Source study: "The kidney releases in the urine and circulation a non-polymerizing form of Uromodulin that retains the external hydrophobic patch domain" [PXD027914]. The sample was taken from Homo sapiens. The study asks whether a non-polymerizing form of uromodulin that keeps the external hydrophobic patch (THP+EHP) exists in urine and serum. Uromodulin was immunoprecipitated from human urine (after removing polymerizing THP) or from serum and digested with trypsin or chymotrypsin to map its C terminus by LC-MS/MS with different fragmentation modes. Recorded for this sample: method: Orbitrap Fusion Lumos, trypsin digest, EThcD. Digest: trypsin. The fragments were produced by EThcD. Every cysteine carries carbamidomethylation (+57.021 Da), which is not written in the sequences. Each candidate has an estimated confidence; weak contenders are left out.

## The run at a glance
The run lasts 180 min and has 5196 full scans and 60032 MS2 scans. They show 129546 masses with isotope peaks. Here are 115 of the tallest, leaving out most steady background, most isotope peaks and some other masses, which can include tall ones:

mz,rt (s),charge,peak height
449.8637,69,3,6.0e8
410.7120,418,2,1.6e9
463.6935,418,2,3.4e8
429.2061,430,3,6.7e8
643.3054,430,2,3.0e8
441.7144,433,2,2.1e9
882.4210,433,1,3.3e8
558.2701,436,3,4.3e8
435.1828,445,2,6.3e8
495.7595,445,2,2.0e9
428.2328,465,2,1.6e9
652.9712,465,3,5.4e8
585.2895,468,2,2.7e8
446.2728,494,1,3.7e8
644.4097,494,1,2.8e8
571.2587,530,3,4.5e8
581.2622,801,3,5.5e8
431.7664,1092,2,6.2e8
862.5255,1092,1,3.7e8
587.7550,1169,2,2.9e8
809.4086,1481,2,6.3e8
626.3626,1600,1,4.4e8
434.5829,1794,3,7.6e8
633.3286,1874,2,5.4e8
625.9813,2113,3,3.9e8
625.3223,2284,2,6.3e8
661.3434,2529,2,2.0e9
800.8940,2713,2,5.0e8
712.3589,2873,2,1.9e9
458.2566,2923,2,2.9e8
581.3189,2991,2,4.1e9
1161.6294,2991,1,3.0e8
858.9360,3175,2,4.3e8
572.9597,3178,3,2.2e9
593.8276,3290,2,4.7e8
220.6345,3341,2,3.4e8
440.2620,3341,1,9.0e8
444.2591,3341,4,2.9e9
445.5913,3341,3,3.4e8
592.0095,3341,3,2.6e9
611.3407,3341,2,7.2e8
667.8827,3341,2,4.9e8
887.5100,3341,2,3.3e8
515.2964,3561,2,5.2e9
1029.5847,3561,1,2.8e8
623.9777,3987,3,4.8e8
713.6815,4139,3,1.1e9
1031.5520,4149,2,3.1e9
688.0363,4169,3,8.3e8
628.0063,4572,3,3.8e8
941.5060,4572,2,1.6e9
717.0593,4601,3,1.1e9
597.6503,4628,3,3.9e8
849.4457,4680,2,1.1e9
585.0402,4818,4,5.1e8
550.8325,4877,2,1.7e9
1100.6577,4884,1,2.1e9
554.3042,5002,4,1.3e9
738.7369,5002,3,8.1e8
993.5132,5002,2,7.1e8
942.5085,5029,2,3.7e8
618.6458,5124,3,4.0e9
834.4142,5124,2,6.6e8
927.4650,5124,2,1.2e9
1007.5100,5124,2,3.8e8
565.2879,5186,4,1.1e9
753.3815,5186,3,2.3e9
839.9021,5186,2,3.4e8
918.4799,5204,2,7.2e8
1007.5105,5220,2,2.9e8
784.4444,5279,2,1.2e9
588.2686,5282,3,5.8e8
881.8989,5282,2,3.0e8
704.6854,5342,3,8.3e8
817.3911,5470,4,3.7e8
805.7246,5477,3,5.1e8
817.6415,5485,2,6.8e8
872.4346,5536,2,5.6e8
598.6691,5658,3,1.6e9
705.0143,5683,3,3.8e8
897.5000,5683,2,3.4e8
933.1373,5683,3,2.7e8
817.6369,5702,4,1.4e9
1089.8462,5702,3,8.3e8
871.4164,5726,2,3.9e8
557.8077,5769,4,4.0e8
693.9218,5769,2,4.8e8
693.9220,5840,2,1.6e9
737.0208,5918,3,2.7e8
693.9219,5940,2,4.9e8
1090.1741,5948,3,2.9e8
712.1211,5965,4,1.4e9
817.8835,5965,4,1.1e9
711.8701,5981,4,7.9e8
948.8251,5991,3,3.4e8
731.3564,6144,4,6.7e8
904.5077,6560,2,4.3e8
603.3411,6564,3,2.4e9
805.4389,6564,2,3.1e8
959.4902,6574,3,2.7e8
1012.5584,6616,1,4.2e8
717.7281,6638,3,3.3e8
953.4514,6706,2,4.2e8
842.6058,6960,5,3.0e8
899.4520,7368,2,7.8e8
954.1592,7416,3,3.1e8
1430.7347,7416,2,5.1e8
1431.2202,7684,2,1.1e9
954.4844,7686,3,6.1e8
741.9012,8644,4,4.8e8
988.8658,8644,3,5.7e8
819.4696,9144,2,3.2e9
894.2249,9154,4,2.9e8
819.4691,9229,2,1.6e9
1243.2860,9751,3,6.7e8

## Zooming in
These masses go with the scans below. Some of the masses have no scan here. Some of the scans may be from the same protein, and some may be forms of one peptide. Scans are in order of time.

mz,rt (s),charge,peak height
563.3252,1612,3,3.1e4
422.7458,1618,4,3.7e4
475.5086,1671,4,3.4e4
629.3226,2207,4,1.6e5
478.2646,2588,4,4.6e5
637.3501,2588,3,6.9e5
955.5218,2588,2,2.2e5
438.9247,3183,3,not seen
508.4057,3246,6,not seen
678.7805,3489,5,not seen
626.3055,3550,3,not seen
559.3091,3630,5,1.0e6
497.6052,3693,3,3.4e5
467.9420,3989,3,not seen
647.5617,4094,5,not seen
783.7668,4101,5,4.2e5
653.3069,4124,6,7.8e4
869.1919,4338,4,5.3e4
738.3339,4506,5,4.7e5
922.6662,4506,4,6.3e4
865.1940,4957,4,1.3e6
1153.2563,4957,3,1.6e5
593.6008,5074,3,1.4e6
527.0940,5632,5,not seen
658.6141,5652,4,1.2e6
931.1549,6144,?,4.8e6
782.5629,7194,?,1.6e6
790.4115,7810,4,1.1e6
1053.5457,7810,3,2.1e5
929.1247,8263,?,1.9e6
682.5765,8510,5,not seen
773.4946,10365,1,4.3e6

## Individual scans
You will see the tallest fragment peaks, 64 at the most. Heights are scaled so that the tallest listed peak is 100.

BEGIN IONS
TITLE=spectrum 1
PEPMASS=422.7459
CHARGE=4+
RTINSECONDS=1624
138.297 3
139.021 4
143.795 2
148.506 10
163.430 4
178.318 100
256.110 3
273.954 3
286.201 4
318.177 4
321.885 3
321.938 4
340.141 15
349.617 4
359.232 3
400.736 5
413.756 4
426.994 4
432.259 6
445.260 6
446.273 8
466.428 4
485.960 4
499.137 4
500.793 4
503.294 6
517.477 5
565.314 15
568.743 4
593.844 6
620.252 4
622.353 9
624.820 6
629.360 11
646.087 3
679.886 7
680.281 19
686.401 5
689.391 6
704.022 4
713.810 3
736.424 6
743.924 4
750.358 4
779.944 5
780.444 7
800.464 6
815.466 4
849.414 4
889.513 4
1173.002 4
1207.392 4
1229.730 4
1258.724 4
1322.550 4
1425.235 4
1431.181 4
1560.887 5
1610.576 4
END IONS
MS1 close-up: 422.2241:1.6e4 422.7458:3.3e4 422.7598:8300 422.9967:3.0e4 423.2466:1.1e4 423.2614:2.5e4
Best candidate: VSNKGLPSSIEKTISK (99%)
Explained peaks: c3 (318.177) | c8²⁺ (400.736) | z4 (432.259) | z8²⁺ (445.260) | c4 (446.273) | c10²⁺ (500.793) | c5 (503.294) | c11²⁺ (565.314) | z11²⁺ (593.844) | z12²⁺ (622.353) | c12²⁺ (629.360) | c13²⁺ (679.886) | z13²⁺ (686.401) | z6 (689.391) | c14²⁺ (736.424) | c15²⁺ (779.944) | c15²⁺ 13C (780.444) | c8 (800.464) | z8 (889.513)

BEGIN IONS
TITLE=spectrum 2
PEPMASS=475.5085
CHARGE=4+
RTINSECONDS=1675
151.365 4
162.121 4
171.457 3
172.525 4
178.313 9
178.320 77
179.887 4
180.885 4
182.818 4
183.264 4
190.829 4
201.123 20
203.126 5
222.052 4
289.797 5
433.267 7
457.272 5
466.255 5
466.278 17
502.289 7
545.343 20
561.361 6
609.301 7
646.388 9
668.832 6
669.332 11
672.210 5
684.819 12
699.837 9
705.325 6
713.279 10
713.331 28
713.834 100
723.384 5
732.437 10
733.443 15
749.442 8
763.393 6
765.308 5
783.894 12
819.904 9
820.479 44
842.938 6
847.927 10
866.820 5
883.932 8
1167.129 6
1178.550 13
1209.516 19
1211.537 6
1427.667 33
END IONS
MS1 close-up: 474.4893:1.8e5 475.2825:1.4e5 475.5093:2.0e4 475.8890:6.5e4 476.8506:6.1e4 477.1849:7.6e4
Best candidate: no peptide assigned

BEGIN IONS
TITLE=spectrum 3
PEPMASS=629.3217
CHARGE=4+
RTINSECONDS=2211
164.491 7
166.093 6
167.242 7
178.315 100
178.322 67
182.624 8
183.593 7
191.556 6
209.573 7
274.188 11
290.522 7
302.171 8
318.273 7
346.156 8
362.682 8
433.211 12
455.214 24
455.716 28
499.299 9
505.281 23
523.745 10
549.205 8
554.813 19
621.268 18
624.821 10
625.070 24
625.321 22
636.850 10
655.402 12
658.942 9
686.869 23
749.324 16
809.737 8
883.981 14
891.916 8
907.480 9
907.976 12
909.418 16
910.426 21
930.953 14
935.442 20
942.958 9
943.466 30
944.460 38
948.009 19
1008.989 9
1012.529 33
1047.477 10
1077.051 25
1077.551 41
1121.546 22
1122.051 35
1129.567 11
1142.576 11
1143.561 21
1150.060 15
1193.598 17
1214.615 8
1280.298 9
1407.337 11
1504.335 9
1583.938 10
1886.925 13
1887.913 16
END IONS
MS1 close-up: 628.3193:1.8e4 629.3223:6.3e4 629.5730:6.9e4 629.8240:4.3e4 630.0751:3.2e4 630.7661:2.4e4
Best candidate: AKGQPREPQVYTLPPSQEEMTK (99%)
Explained peaks: c3 (274.188) | c5 (499.299) | c9²⁺ (505.281) | y9²⁺ (523.745) | c10²⁺ (554.813) | z5 (621.268) | prec-H2O⁴⁺ (624.821) | prec-NH3⁴⁺ (625.070) | prec-NH3⁴⁺ 13C (625.321) | c6 (655.402) | c12²⁺ (686.869) | z6 (749.324) | z21³⁺ (809.737) | c16²⁺ (883.981) | z16²⁺ (930.953) | c17²⁺ (948.009) | z17²⁺ (1008.989) | c18²⁺ (1012.529) | c19²⁺ (1077.051) | c19²⁺ 13C (1077.551) | z19²⁺ (1121.546) | z19²⁺ 13C (1122.051) | y19²⁺ (1129.567) | c20²⁺ (1142.576) | z10 (1143.561) | z20²⁺ (1150.060)

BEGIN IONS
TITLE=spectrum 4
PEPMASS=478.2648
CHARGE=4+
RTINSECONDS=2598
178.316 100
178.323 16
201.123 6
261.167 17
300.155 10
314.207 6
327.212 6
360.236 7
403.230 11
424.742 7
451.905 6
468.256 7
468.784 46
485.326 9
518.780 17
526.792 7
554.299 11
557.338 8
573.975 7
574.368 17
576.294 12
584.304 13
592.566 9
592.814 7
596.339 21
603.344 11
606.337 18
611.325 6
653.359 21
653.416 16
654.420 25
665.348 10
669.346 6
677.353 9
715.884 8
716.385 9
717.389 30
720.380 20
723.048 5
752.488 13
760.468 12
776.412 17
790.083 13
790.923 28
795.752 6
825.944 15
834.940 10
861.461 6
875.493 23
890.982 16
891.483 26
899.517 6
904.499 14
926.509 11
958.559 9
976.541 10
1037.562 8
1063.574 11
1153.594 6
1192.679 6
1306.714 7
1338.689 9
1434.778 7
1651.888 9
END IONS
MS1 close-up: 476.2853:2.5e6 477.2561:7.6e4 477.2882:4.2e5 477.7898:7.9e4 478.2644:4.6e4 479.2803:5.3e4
Best candidate: SRVTISVDTSKNQFSLK (99%)
Explained peaks: internal VT (201.123) | c2 (261.167) | internal VTI (314.207) | c3 (360.236) | z7²⁺ (424.742) | y12³⁺ (451.905) | z8²⁺ (468.256) | z9²⁺ (518.780) | y9²⁺ (526.792) | b5 (557.338) | c5 (574.368) | z10²⁺ (576.294) | y10²⁺ (584.304) | c11²⁺ (596.339) | z5 (606.337) | c12²⁺ (653.359) | z12²⁺ (669.346) | y12²⁺ (677.353) | c13²⁺ (717.389) | z6 (720.380) | c7 (760.468) | z14²⁺ (776.412) | c14²⁺ (790.923) | z15²⁺ (825.944) | c8 (875.493) | c16²⁺ (890.982) | c16²⁺ 13C (891.483) | c9 (976.541) | z9+H (1037.562) | c10 (1063.574) | z12+H (1338.689) | z15+H (1651.888)

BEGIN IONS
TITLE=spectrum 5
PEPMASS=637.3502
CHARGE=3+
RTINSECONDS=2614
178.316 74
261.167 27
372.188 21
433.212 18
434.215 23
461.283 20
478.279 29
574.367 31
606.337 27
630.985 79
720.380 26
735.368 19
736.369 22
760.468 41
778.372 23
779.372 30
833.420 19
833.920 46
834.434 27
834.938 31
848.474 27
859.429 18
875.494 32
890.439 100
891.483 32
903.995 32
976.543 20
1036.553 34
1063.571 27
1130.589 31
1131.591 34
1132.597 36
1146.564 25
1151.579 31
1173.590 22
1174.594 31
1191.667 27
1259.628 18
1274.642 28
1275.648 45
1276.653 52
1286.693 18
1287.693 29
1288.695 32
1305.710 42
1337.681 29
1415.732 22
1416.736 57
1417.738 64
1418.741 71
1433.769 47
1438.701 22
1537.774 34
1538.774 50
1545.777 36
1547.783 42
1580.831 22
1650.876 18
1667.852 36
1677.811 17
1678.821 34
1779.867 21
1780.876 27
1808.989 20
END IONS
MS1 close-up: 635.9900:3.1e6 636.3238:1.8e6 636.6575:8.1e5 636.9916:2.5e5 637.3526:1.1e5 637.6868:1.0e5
The same neutral mass as scan 4, at another charge and at about the same time. Shared peaks include scan 4's c2, c5, c7, c8, c9, c10, z5 and z6.
Best candidate: SRVTISVDTSKNQFSLK (99%)
Explained peaks: c2 (261.167) | c4 (461.283) | z4 (478.279) | c5 (574.367) | z5 (606.337) | z6 (720.380) | c7 (760.468) | c15²⁺ (834.434) | c15²⁺ 13C (834.938) | z7 (848.474) | c8 (875.494) | z16²⁺ (903.995) | c9 (976.543) | z9 (1036.553) | c10 (1063.571) | z10 (1151.579) | c11 (1191.667) | b12 (1288.695) | c12 (1305.710) | z12 (1337.681) | b13 (1416.736) | b13 13C (1417.738) | b13 13C2 (1418.741) | c13 (1433.769) | c14 (1580.831)

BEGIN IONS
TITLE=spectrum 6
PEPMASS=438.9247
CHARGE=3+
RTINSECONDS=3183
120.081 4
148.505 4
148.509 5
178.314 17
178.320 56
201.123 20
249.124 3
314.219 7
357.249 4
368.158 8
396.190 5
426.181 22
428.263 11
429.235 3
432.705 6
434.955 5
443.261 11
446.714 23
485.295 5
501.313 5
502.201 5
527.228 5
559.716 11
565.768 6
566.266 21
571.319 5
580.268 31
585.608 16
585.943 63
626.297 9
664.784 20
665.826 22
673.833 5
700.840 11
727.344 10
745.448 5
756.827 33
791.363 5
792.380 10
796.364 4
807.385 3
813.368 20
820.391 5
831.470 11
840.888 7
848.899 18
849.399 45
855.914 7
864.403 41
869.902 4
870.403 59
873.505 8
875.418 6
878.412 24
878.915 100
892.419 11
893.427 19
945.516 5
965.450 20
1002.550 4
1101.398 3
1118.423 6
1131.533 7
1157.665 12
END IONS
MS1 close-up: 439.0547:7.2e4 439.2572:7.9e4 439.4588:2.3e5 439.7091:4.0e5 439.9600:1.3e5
Best candidate: GSLALQPFLVGGR (80%)
Explained peaks: imm(F) (120.081) | z5 (485.295) | y5 (501.313) | c8 (831.470) | c12 (1157.665)

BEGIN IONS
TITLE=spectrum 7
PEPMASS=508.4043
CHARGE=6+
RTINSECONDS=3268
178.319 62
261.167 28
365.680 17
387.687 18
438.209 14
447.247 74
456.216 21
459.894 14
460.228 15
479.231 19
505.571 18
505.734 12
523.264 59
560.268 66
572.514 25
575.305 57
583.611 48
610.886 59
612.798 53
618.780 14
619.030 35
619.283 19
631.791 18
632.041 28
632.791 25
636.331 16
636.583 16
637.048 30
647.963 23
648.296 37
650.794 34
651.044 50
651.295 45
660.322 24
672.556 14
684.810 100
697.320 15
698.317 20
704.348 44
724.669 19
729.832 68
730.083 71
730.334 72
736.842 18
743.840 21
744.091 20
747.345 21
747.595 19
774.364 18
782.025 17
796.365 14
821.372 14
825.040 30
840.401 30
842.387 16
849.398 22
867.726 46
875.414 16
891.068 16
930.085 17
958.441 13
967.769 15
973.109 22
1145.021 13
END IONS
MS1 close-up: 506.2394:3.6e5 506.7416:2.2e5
Best candidate: SRWQEGNVFSCSVMHEALHNHYTQK (99%)
Explained peaks: c2 (261.167) | z6²⁺ (387.687) | c7²⁺ (438.209) | c3 (447.247) | z7²⁺ (456.216) | y11³⁺ (459.894) | y11³⁺ 13C (460.228) | b8²⁺ (479.231) | prec-NH3⁶⁺ (505.571) | prec-NH3⁶⁺ 13C (505.734) | z4 (523.264) | z14³⁺ (560.268) | c4 (575.305) | z10²⁺ (612.798) | y16³⁺ (647.963) | y16³⁺ 13C (648.296) | c16³⁺ (651.295) | z5 (660.322) | c11²⁺ (684.810) | c5 (704.348) | z18³⁺ (724.669) | z6 (774.364) | c20³⁺ (796.365) | c7 (875.414) | c23³⁺ (930.085)

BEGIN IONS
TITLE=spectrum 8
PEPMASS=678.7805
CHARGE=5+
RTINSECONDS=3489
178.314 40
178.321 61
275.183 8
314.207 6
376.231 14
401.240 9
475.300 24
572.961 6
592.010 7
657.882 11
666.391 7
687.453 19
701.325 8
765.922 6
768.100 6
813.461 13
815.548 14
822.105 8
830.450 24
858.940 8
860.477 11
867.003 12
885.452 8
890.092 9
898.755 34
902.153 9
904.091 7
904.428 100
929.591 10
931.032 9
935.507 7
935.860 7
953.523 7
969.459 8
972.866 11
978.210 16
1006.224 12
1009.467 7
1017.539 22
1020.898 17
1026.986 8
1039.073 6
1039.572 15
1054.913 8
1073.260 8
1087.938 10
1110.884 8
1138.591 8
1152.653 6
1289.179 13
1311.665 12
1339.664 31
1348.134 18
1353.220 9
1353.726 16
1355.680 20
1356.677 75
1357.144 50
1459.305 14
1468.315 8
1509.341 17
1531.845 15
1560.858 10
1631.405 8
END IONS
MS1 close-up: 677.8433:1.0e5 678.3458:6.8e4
Best candidate: RTTVLVKNEESLVFVQTDKPIYKPEQTVK (90%)
Explained peaks: c2 (275.183) | internal TVL (314.207) | c3 (376.231) | c4 (475.300) | z11²⁺ (657.882) | c6 (687.453) | z13²⁺ (765.922) | c20³⁺ (768.100) | z7 (813.461) | c7 (815.548) | c15²⁺ (867.003) | z23³⁺ (902.153) | c8 (929.591) | c16²⁺ (931.032) | z25³⁺ (972.866) | y25³⁺ (978.210) | c26³⁺ (1020.898) | c18²⁺ (1039.073) | z27³⁺ (1039.572) | z28³⁺ (1073.260) | z13+H (1531.845)

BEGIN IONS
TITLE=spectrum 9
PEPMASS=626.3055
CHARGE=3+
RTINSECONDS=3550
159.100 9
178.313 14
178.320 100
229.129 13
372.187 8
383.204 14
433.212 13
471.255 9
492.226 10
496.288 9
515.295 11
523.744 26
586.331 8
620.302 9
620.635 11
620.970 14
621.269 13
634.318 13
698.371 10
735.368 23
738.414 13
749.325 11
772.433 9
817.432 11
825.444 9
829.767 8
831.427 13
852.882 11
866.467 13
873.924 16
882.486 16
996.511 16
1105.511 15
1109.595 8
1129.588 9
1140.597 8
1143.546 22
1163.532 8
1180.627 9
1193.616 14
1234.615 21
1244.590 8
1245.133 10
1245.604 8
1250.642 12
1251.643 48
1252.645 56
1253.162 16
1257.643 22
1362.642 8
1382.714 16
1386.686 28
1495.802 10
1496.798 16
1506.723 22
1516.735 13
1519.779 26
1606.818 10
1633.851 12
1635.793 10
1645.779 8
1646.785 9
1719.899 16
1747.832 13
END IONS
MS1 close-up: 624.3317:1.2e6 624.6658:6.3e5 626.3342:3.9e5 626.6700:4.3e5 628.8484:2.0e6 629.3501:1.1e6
Compared with scan 3, the neutral mass is about 637.36 Da lighter. Shared peaks include that scan's y9²⁺, z5, z6 and z10.
Best candidate: EPQVYTLPPSQEEMTK (98%)
Explained peaks: c3 (372.187) | c4 (471.255) | z4 (492.226) | y9²⁺ (523.744) | prec-H2O³⁺ (620.302) | prec-NH3³⁺ (620.635) | prec-NH3³⁺ 13C (620.970) | z5 (621.269) | c5 (634.318) | c6 (735.368) | z6 (749.325) | b7 (831.427) | c10 (1129.588) | z10 (1143.546) | z11 (1244.590) | z11+H (1245.604) | c11 (1257.643) | c12 (1386.686) | z13 (1506.723) | z14+H (1635.793) | c14 (1646.785)

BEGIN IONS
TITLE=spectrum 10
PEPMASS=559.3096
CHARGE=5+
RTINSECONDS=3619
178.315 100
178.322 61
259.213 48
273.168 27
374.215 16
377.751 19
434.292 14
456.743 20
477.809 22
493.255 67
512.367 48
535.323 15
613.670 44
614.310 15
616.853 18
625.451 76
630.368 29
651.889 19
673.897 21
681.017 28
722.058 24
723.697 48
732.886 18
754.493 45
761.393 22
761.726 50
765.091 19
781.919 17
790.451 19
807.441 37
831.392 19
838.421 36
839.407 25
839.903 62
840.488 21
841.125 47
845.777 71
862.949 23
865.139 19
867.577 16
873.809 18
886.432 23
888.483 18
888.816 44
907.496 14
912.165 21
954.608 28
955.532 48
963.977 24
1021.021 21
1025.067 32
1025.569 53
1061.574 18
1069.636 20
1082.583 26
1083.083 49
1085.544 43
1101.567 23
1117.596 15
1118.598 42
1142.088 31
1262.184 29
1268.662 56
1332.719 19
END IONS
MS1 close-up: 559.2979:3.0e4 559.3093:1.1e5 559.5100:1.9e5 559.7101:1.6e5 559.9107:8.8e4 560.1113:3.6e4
Best candidate: LKRPIELSDYIHPVCLPDKQTAAK (99%)
Explained peaks: c2 (259.213) | z3 (273.168) | z4 (374.215) | c6²⁺ (377.751) | c7²⁺ (434.292) | c8²⁺ (477.809) | c4 (512.367) | c9²⁺ (535.323) | c15³⁺ (613.670) | c10²⁺ (616.853) | c5 (625.451) | z6 (630.368) | c18³⁺ (722.058) | z19³⁺ (723.697) | y13²⁺ (732.886) | c6 (754.493) | z20³⁺ (761.393) | z20³⁺ 13C (761.726) | c13²⁺ (790.451) | c20³⁺ (807.441) | c21³⁺ (841.125) | z22³⁺ (845.777) | z15²⁺ (862.949) | c7 (867.577) | c23³⁺ (888.483) | c23³⁺ 13C (888.816) | c8 (954.608) | z9 (955.532) | z17²⁺ (963.977) | c17²⁺ (1025.067) | c17²⁺ 13C (1025.569) | c9 (1069.636) | c18²⁺ (1082.583) | c18²⁺ 13C (1083.083)

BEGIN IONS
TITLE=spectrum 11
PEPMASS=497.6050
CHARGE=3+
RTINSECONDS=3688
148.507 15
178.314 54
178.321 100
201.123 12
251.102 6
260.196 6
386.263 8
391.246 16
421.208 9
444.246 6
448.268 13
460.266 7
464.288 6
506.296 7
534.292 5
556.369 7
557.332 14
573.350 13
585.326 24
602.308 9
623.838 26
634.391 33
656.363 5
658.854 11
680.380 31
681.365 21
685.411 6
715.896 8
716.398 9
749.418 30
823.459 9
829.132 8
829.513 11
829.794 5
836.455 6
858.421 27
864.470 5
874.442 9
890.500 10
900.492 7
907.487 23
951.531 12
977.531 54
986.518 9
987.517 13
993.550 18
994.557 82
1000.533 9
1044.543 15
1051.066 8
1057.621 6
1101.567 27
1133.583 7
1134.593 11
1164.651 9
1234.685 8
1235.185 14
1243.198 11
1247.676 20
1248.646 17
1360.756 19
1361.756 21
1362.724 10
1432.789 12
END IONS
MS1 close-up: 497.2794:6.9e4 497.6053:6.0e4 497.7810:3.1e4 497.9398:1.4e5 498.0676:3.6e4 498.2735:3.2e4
Best candidate: DLLFKDSAHGFLK (99%)
Explained peaks: a2 (201.123) | y2 (260.196) | z3 (391.246) | z4 (448.268) | y4 (464.288) | c4 (506.296) | z5 (585.326) | z11²⁺ (623.838) | c5 (634.391) | z6 (656.363) | z12²⁺ (680.380) | c12²⁺ (681.365) | c6 (749.418) | c7 (836.455) | z8 (858.421) | y8 (874.442) | c8 (907.487) | z9 (986.518) | c9 (1044.543) | c10 (1101.567) | z10 (1133.583) | z10+H (1134.593) | z11+H (1247.676) | c11 (1248.646) | z12+H (1360.756) | z12+H 13C (1361.756)

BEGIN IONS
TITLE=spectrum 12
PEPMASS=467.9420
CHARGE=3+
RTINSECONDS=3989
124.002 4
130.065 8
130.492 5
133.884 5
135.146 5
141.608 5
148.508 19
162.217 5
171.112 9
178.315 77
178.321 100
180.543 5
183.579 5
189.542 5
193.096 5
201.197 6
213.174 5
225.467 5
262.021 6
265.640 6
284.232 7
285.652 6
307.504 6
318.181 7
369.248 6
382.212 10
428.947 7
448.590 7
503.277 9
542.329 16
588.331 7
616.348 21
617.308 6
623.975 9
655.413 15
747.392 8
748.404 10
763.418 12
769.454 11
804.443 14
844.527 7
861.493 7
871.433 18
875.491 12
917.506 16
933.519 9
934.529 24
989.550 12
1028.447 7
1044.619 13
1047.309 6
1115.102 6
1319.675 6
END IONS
Best candidate: IPSVQINFKDLK (99%)
Explained peaks: c5 (542.329) | z10²⁺ (588.331) | c6 (655.413) | z6 (748.404) | c7 (769.454) | z7 (861.493) | z8 (989.550) | c9 (1044.619)

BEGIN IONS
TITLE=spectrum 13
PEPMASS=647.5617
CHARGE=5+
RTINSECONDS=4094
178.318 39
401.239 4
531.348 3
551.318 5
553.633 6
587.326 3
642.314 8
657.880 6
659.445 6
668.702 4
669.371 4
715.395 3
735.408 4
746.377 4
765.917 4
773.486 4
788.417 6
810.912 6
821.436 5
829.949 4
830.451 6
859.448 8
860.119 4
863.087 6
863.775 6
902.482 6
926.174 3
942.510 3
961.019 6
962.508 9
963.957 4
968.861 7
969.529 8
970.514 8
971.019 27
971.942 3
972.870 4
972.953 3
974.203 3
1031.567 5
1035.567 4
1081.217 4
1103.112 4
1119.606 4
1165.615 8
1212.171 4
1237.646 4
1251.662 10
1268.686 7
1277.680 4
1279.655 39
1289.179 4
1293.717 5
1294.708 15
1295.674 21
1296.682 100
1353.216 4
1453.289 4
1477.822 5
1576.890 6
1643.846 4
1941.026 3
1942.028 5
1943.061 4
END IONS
Compared with scan 8, this peptide measures about 156.09 Da lighter. Recurring here: scan 8's z11²⁺, z13²⁺ and z25³⁺. Moved by the same mass, divided by the ion's charge: scan 8's c6 to 531.348 (c5 here), c7 to 659.445 (c6 here), c8 to 773.486 (c7 here), c26³⁺ to 968.861 (c25³⁺ here).
Best candidate: TTVLVKNEESLVFVQTDKPIYKPEQTVK (98%)
Explained peaks: c5 (531.348) | z14³⁺ (553.633) | y25⁵⁺ (587.326) | z11²⁺ (657.880) | c6 (659.445) | z17³⁺ (668.702) | z12²⁺ (715.395) | z19³⁺ (735.408) | z13²⁺ (765.917) | c7 (773.486) | z21³⁺ (821.436) | z14²⁺ (829.949) | z14²⁺ 13C (830.451) | z22³⁺ (859.448) | c24³⁺ (926.174) | y16²⁺ (961.019) | c25³⁺ (968.861) | z25³⁺ (972.870) | c9 (1031.567) | c27³⁺ (1035.567) | y22²⁺ (1296.682) | c13 (1477.822) | c14 (1576.890)

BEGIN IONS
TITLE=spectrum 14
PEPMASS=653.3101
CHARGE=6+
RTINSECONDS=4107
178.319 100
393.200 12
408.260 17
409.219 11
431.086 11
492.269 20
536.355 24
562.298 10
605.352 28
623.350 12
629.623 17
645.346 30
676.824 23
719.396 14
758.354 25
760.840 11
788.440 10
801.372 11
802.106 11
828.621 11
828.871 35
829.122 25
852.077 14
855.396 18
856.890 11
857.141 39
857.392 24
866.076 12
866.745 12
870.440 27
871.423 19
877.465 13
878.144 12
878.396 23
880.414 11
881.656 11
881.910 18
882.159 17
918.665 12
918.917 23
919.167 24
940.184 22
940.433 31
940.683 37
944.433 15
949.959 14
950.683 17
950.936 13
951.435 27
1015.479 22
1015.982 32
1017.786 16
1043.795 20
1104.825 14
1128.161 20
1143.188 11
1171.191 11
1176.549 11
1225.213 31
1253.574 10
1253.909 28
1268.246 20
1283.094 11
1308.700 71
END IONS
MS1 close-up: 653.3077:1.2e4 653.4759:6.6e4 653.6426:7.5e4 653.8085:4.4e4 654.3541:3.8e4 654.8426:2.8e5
Best candidate: VKYKDHSPCYGYQWLSEEHQDAYHSANLVFSR (90%)
Explained peaks: z3 (393.200) | c3 (408.260) | y3 (409.219) | z4 (492.269) | c4 (536.355) | z5 (605.352) | z16³⁺ (629.623) | c11²⁺ (676.824) | z6 (719.396) | c12²⁺ (758.354) | c6 (788.440) | z21³⁺ (855.396) | z8 (877.465) | c16²⁺ (1015.479) | c16²⁺ 13C (1015.982)

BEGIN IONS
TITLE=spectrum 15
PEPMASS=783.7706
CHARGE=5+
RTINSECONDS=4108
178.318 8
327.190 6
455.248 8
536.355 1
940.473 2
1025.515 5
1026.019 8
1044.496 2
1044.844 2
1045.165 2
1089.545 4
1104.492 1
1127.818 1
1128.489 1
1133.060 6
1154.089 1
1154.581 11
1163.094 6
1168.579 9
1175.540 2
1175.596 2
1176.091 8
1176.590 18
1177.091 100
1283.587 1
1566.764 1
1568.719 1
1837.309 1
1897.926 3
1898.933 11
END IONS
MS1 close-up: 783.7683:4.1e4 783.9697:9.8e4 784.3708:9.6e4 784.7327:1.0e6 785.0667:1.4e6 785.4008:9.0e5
Best candidate: VKYKDHSPCYGYQWLSEEHQDAYHSANLVFSR (60%)
Explained peaks: c4 (536.355) | c27³⁺ (1104.492) | y29³⁺ (1175.540) | y10-H2O (1175.596) | y10-NH3 (1176.590)

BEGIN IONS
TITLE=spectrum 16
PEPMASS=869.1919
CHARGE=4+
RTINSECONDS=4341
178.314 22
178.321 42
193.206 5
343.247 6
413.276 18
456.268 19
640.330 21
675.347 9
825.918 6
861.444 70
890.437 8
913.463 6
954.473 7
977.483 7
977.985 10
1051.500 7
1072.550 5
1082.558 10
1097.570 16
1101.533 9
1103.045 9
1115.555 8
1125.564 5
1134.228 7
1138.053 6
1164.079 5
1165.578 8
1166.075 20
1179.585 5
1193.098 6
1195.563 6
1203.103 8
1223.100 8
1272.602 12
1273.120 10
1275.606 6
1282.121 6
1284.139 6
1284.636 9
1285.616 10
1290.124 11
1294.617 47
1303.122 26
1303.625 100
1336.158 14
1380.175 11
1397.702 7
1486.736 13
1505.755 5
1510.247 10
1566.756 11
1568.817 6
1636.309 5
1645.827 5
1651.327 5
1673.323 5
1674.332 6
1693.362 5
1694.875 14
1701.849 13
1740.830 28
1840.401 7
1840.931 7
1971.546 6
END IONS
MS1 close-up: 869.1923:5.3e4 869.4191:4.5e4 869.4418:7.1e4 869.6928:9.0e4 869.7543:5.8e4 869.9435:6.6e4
Best candidate: GQPREPQVYTLPPSQEEM(ox)TKNQVSLTCLVK (99%)
Explained peaks: z3 (343.247) | c4 (456.268) | b12-NH3²⁺ (675.347) | z14²⁺ (825.918) | z15²⁺ (890.437) | z16²⁺ (954.473) | c17²⁺ (977.483) | c17²⁺ 13C (977.985) | c9 (1072.550) | c19²⁺ (1101.533) | y19²⁺ (1103.045) | c29³⁺ (1115.555) | z29³⁺ (1134.228) | c20²⁺ (1165.578) | c20²⁺ 13C (1166.075) | c23²⁺ (1336.158) | c26²⁺ (1486.736) | z26²⁺ (1510.247) | c27²⁺ (1566.756) | y28-NH3²⁺ (1636.309) | c15-H (1694.875)

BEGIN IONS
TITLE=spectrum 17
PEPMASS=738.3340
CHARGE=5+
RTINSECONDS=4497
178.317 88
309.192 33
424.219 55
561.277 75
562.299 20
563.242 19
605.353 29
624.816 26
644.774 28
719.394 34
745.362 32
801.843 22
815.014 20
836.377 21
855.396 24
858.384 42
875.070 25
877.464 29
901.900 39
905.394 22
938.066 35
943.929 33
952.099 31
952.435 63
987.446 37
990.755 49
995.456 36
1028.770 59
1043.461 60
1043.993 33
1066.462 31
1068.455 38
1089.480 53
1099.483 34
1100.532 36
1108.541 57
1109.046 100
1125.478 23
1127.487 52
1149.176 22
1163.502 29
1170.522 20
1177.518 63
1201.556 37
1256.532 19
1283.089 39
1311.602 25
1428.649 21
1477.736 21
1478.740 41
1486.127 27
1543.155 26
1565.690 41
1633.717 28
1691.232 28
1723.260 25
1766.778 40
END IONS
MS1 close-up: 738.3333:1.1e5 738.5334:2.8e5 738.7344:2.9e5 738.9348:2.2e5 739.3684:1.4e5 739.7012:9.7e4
Relative to scan 14, this peptide measures about 227.18 Da lighter. Recurring here: that scan's z5, z6, z8 and z21³⁺. Moved by the same mass, divided by the ion's charge: that scan's c11²⁺ to 563.242 (c9²⁺ here), c12²⁺ to 644.774 (c10²⁺ here), c16²⁺ to 901.900 (c14²⁺ here).
Best candidate: YKDHSPCYGYQWLSEEHQDAYHSANLVFSR (99%)
Explained peaks: c2 (309.192) | c3 (424.219) | c4 (561.277) | c9²⁺ (563.242) | z5 (605.353) | z11²⁺ (624.816) | c10²⁺ (644.774) | z6 (719.394) | c6 (745.362) | c12²⁺ (801.843) | z21³⁺ (855.396) | c13²⁺ (858.384) | z8 (877.464) | c14²⁺ (901.900) | c7 (905.394) | c22³⁺ (938.066) | z16²⁺ (943.929) | z17²⁺ (987.446) | c24³⁺ (990.755) | y17²⁺ (995.456) | c25³⁺ (1028.770) | z26³⁺ (1043.461) | z18²⁺ (1043.993) | c26³⁺ (1066.462) | c8 (1068.455) | c9 (1125.478) | z28³⁺ (1127.487) | c18²⁺ (1163.502) | c29³⁺ (1177.518) | c20²⁺ (1256.532)

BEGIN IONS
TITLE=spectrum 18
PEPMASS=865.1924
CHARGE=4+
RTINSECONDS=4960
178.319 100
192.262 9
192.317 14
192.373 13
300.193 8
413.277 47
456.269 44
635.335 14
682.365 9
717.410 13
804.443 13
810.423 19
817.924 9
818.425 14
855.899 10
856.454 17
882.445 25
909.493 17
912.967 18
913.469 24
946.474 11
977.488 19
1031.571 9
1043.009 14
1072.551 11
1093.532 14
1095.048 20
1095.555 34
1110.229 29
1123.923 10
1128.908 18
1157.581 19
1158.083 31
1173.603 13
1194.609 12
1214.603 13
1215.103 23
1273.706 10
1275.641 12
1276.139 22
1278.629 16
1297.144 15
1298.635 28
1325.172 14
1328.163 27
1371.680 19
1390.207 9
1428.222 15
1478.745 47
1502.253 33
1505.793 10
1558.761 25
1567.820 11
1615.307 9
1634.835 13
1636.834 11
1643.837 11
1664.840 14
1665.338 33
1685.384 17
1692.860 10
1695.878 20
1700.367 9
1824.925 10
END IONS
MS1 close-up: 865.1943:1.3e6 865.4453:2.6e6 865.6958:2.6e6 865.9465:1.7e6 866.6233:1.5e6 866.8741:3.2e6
Relative to scan 16, this peptide measures about 16.00 Da lighter. The peaks in common include scan 16's c4, c9 and c17²⁺. Moved by the same mass, divided by the ion's charge: scan 16's c19²⁺ to 1093.532, c20²⁺ to 1157.581, c23²⁺ to 1328.163, c26²⁺ to 1478.745, c27²⁺ to 1558.761.
Best candidate: GQPREPQVYTLPPSQEEMTKNQVSLTCLVK (99%)
Explained peaks: internal VSL (300.193) | c4 (456.269) | b11²⁺ (635.335) | c6 (682.365) | z6 (717.410) | z7 (804.443) | c7 (810.423) | z14²⁺ (817.924) | z14²⁺ 13C (818.425) | z15²⁺ (882.445) | c8 (909.493) | c16²⁺ (912.967) | c16²⁺ 13C (913.469) | z16²⁺ (946.474) | c17²⁺ (977.488) | z9 (1031.571) | c18²⁺ (1043.009) | c9 (1072.551) | c19²⁺ (1093.532) | y19²⁺ (1095.048) | y19²⁺ 13C (1095.555) | c29³⁺ (1110.229) | z29³⁺ (1128.908) | c20²⁺ (1157.581) | c20²⁺ 13C (1158.083) | c10 (1173.603) | c21²⁺ (1214.603) | c21²⁺ 13C (1215.103) | z11 (1273.706) | z22²⁺ (1275.641) | z22²⁺ 13C (1276.139) | c22²⁺ (1278.629) | z23²⁺ (1325.172) | c23²⁺ (1328.163) | c24²⁺ (1371.680) | c25²⁺ (1428.222) | c26²⁺ (1478.745) | z26²⁺ (1502.253) | z13 (1505.793) | c27²⁺ (1558.761) | c14 (1567.820) | c28²⁺ (1615.307) | z14 (1634.835) | y28²⁺ (1636.834) | c29²⁺ (1664.840) | c29²⁺ 13C (1665.338) | z29²⁺ (1692.860) | c15 (1695.878) | c16 (1824.925)

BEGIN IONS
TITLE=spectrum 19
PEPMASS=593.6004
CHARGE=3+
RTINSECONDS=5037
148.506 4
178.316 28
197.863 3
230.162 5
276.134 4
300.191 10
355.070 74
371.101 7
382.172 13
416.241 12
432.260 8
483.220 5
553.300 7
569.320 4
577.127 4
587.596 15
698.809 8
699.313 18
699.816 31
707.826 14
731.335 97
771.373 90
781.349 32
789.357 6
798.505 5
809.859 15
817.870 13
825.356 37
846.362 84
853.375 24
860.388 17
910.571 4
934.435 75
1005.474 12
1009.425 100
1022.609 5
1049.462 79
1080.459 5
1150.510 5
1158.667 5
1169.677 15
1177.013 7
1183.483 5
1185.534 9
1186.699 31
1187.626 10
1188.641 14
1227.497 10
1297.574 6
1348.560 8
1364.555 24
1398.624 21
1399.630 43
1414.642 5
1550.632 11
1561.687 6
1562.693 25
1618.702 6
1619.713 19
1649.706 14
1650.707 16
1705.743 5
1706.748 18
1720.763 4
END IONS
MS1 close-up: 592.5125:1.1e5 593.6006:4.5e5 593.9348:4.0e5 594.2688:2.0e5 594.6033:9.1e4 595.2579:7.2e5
Best candidate: GSGYTFTDYAM(ox)HWVK (99%)
Explained peaks: z2 (230.162) | c4 (382.172) | z3 (416.241) | y3 (432.260) | c5 (483.220) | z4 (553.300) | y4 (569.320) | prec-H2O³⁺ (587.596) | y11-NH3²⁺ (699.313) | z11²⁺ (699.816) | y11²⁺ (707.826) | c7 (731.335) | z6 (771.373) | z12²⁺ (781.349) | y12²⁺ (789.357) | z13²⁺ (809.859) | y13²⁺ (817.870) | c14²⁺ (825.356) | c8 (846.362) | z14²⁺ (853.375) | z7 (934.435) | c9 (1009.425) | z8 (1049.462) | c10 (1080.459) | z9 (1150.510) | c11 (1227.497) | z10 (1297.574) | c12 (1364.555) | z11 (1398.624) | z11+H (1399.630) | y11 (1414.642) | c13 (1550.632) | z12 (1561.687) | z12+H (1562.693) | z13 (1618.702) | z13+H (1619.713) | c14 (1649.706) | c14 13C (1650.707) | z14 (1705.743) | z14+H (1706.748)

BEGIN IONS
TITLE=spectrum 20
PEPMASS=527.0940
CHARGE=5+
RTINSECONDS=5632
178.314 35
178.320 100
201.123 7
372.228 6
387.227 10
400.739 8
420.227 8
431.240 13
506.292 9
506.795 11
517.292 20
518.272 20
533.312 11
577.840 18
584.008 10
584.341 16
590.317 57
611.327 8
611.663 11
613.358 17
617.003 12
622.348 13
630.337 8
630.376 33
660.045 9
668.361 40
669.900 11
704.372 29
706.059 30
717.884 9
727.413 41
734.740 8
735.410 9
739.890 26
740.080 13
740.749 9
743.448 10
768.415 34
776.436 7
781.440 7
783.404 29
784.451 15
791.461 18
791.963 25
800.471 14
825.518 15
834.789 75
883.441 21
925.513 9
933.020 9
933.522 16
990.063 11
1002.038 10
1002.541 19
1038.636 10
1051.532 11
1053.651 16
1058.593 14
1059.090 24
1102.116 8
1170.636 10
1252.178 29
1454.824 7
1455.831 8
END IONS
Best candidate: IYHSHIDAPKDIASGLIGPLIICK (99%)
Explained peaks: y6²⁺ (372.228) | y7²⁺ (400.739) | y3 (420.227) | c3 (431.240) | z4 (517.292) | c4 (518.272) | y4 (533.312) | z11²⁺ (577.840) | z17³⁺ (584.008) | z17³⁺ 13C (584.341) | c10²⁺ (590.317) | b17³⁺ (611.327) | b17³⁺ 13C (611.663) | z12²⁺ (613.358) | c17³⁺ (617.003) | z18³⁺ (622.348) | b18³⁺ (630.337) | z5 (630.376) | z19³⁺ (660.045) | c19³⁺ (668.361) | z13²⁺ (669.900) | c12²⁺ (704.372) | c20³⁺ (706.059) | z14²⁺ (727.413) | z21³⁺ (734.740) | c13²⁺ (739.890) | y21³⁺ (740.080) | y6 (743.448) | c6 (768.415) | c22³⁺ (781.440) | c14²⁺ (783.404) | z7 (784.451) | z15²⁺ (791.461) | z15²⁺ 13C (791.963) | y7 (800.471) | c23³⁺ (834.789) | c7 (883.441) | z18²⁺ (933.020) | z18²⁺ 13C (933.522) | c19²⁺ (1002.038) | c19²⁺ 13C (1002.541) | c9 (1051.532) | z14+H (1454.824) | z14+H 13C (1455.831)

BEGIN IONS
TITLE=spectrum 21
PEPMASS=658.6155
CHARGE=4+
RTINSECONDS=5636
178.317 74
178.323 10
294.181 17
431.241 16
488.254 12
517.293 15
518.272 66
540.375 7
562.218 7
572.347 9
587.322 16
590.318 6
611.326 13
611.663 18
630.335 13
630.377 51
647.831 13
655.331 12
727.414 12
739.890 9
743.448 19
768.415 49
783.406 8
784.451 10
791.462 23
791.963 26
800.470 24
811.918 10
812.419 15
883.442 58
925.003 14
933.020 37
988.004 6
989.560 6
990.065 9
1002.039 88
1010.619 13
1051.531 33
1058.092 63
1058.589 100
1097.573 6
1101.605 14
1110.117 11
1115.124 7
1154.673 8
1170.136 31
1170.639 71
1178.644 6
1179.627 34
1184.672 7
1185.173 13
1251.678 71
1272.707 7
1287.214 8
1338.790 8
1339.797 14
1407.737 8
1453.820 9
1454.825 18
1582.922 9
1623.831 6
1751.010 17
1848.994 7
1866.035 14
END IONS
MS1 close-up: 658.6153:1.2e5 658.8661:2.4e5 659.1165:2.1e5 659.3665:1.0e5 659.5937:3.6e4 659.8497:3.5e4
Same neutral mass as scan 20, at another charge and at about the same time. Recurring here: that scan's y6, y7, z4, z5, z7, z14²⁺, z15²⁺ and z18²⁺.
Best candidate: IYHSHIDAPKDIASGLIGPLIICK (99%)
Explained peaks: c2 (294.181) | c3 (431.241) | z4 (517.293) | c4 (518.272) | c10²⁺ (590.318) | b17³⁺ (611.326) | b17³⁺ 13C (611.663) | b18³⁺ (630.335) | z5 (630.377) | c11²⁺ (647.831) | c5 (655.331) | z14²⁺ (727.414) | c13²⁺ (739.890) | y6 (743.448) | c6 (768.415) | c14²⁺ (783.406) | z7 (784.451) | z15²⁺ (791.462) | z15²⁺ 13C (791.963) | y7 (800.470) | c15²⁺ (811.918) | c15²⁺ 13C (812.419) | c7 (883.442) | c17²⁺ (925.003) | z18²⁺ (933.020) | z19²⁺ (989.560) | z19²⁺ 13C (990.065) | c19²⁺ (1002.039) | z9 (1010.619) | c9 (1051.531) | z20²⁺ (1058.092) | c20²⁺ (1058.589) | z21²⁺ (1101.605) | c21²⁺ (1115.124) | z11 (1154.673) | z22²⁺ (1170.136) | z22²⁺ 13C (1170.639) | c10 (1179.627) | c23²⁺ (1251.678) | z13 (1338.790) | z13+H (1339.797) | c12 (1407.737) | z14 (1453.820) | z14+H (1454.825) | z15+H (1582.922) | z17+H (1751.010) | c17 (1848.994) | z18+H (1866.035)

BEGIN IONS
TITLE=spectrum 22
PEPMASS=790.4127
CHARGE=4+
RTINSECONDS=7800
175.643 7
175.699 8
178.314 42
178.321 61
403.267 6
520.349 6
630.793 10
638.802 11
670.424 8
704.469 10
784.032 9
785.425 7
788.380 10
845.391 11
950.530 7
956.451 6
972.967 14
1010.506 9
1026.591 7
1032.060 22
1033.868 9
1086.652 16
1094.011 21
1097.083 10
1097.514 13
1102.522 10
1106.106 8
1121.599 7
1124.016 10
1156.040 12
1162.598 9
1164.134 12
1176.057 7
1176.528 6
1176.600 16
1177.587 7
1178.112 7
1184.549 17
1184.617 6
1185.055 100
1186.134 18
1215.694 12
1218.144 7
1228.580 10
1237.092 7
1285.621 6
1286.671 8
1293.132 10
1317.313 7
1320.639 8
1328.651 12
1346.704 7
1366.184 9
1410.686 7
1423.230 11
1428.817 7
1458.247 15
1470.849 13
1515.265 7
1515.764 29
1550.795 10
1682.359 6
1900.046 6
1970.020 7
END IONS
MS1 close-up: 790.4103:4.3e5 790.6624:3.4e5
Best candidate: LLIYAILPDGEVVGDSARYEIEHCLANK (90%)
Explained peaks: c4 (520.349) | z10²⁺ (630.793) | y10²⁺ (638.802) | c6 (704.469) | z14²⁺ (845.391) | c18²⁺ (950.530) | z17²⁺ (972.967) | c27³⁺ (1010.506) | c19²⁺ (1032.060) | c10 (1086.652) | z9 (1097.514) | c11 (1215.694) | z22²⁺ (1228.580) | y23²⁺ (1293.132) | z24²⁺ (1320.639) | y24²⁺ (1328.651) | c24²⁺ (1366.184) | c26²⁺ (1458.247) | c14 (1470.849) | c27²⁺ (1515.265) | c18 (1900.046)

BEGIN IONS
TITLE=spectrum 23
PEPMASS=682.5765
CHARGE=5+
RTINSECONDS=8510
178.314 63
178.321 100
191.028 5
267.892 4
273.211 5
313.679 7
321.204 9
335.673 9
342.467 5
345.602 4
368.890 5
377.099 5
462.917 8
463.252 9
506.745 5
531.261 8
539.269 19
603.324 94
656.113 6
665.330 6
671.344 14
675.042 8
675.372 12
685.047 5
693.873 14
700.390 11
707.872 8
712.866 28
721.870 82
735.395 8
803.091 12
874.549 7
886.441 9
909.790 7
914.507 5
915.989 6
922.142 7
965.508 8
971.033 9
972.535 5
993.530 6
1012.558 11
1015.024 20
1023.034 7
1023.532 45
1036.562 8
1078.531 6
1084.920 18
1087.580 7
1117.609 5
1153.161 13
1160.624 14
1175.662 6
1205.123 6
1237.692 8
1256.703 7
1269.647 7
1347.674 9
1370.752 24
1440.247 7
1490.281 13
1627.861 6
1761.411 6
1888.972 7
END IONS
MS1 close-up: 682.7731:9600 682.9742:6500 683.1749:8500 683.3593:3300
Best candidate: FRIVLLDESFHPLNELVPLVYVEDPKGNR (90%)
Explained peaks: c2 (321.204) | z6²⁺ (335.673) | y12³⁺ (462.917) | y12³⁺ 13C (463.252) | z9²⁺ (531.261) | y9²⁺ (539.269) | z6+H (671.344) | b17³⁺ (675.042) | b17³⁺ 13C (675.372) | y12²⁺ (693.873) | z13²⁺ (735.395) | z21³⁺ (803.091) | c7 (874.549) | z24³⁺ (922.142) | c16²⁺ (971.033) | z20²⁺ (1160.624) | c10 (1237.692) | c21²⁺ (1256.703) | c23²⁺ (1370.752)

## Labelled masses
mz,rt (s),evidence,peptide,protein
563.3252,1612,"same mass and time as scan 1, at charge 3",VSNKGLPSSIEKTISK,IGHG4
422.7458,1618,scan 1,VSNKGLPSSIEKTISK,IGHG4
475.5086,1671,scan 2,unlabelled,-
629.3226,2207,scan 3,AKGQPREPQVYTLPPSQEEMTK,IGHG4
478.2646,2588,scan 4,SRVTISVDTSKNQFSLK,IGHV4-34 (or a close relative)
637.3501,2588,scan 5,SRVTISVDTSKNQFSLK,IGHV4-34 (or a close relative)
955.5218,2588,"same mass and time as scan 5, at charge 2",SRVTISVDTSKNQFSLK,IGHV4-34 (or a close relative)
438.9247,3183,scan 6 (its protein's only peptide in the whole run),GSLALQPFLVGGR (uncertain),"LGI3, if the peptide is right (rests on one peptide)"
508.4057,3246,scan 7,SRWQEGNVFSCSVMHEALHNHYTQK,IGHG4
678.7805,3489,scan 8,RTTVLVKNEESLVFVQTDKPIYKPEQTVK,"A2M of Bos taurus, a contaminant"
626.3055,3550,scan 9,EPQVYTLPPSQEEMTK,IGHG4
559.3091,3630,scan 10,LKRPIELSDYIHPVCLPDKQTAAK,"F2 of Bos taurus, a contaminant"
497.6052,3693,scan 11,DLLFKDSAHGFLK,TF
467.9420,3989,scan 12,IPSVQINFKDLK,APOB
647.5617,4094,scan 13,TTVLVKNEESLVFVQTDKPIYKPEQTVK,"A2M of Bos taurus, a contaminant"
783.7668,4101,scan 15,VKYKDHSPCYGYQWLSEEHQDAYHSANLVFSR (uncertain),"A2M of Bos taurus, a contaminant, if the peptide is right"
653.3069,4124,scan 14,VKYKDHSPCYGYQWLSEEHQDAYHSANLVFSR,"A2M of Bos taurus, a contaminant"
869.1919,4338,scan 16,GQPREPQVYTLPPSQEEM(ox)TKNQVSLTCLVK,IGHG4
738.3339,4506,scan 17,YKDHSPCYGYQWLSEEHQDAYHSANLVFSR,"A2M of Bos taurus, a contaminant"
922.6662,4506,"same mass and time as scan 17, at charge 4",YKDHSPCYGYQWLSEEHQDAYHSANLVFSR,"A2M of Bos taurus, a contaminant"
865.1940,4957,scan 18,GQPREPQVYTLPPSQEEMTKNQVSLTCLVK,IGHG4
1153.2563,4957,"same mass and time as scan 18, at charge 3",GQPREPQVYTLPPSQEEMTKNQVSLTCLVK,IGHG4
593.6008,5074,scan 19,GSGYTFTDYAM(ox)HWVK,-
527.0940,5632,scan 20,IYHSHIDAPKDIASGLIGPLIICK,CP
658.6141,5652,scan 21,IYHSHIDAPKDIASGLIGPLIICK,CP
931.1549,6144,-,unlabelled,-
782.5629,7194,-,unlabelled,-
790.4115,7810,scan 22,LLIYAILPDGEVVGDSARYEIEHCLANK,"A2M of Bos taurus, a contaminant"
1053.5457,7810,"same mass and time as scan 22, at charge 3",LLIYAILPDGEVVGDSARYEIEHCLANK,"A2M of Bos taurus, a contaminant"
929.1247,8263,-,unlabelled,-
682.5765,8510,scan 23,FRIVLLDESFHPLNELVPLVYVEDPKGNR,"A2M of Bos taurus, a contaminant"
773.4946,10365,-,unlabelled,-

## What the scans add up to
- Scans 1, 3, 7, 9, 16 and 18: 5 peptides of Immunoglobulin heavy constant gamma 4 (IGHG4, P01861). These scans cover residues 203-250 and 295-319 of its 396 residues.
- Scans 8, 13, 14, 17, 22 and 23: 6 peptides of Alpha-2-macroglobulin (A2M, Q7SIH1, Bos taurus), a common contaminant. These scans cover residues 117-174, 423-454 and 540-567 of its 1510 residues. Scan 15 may belong here too.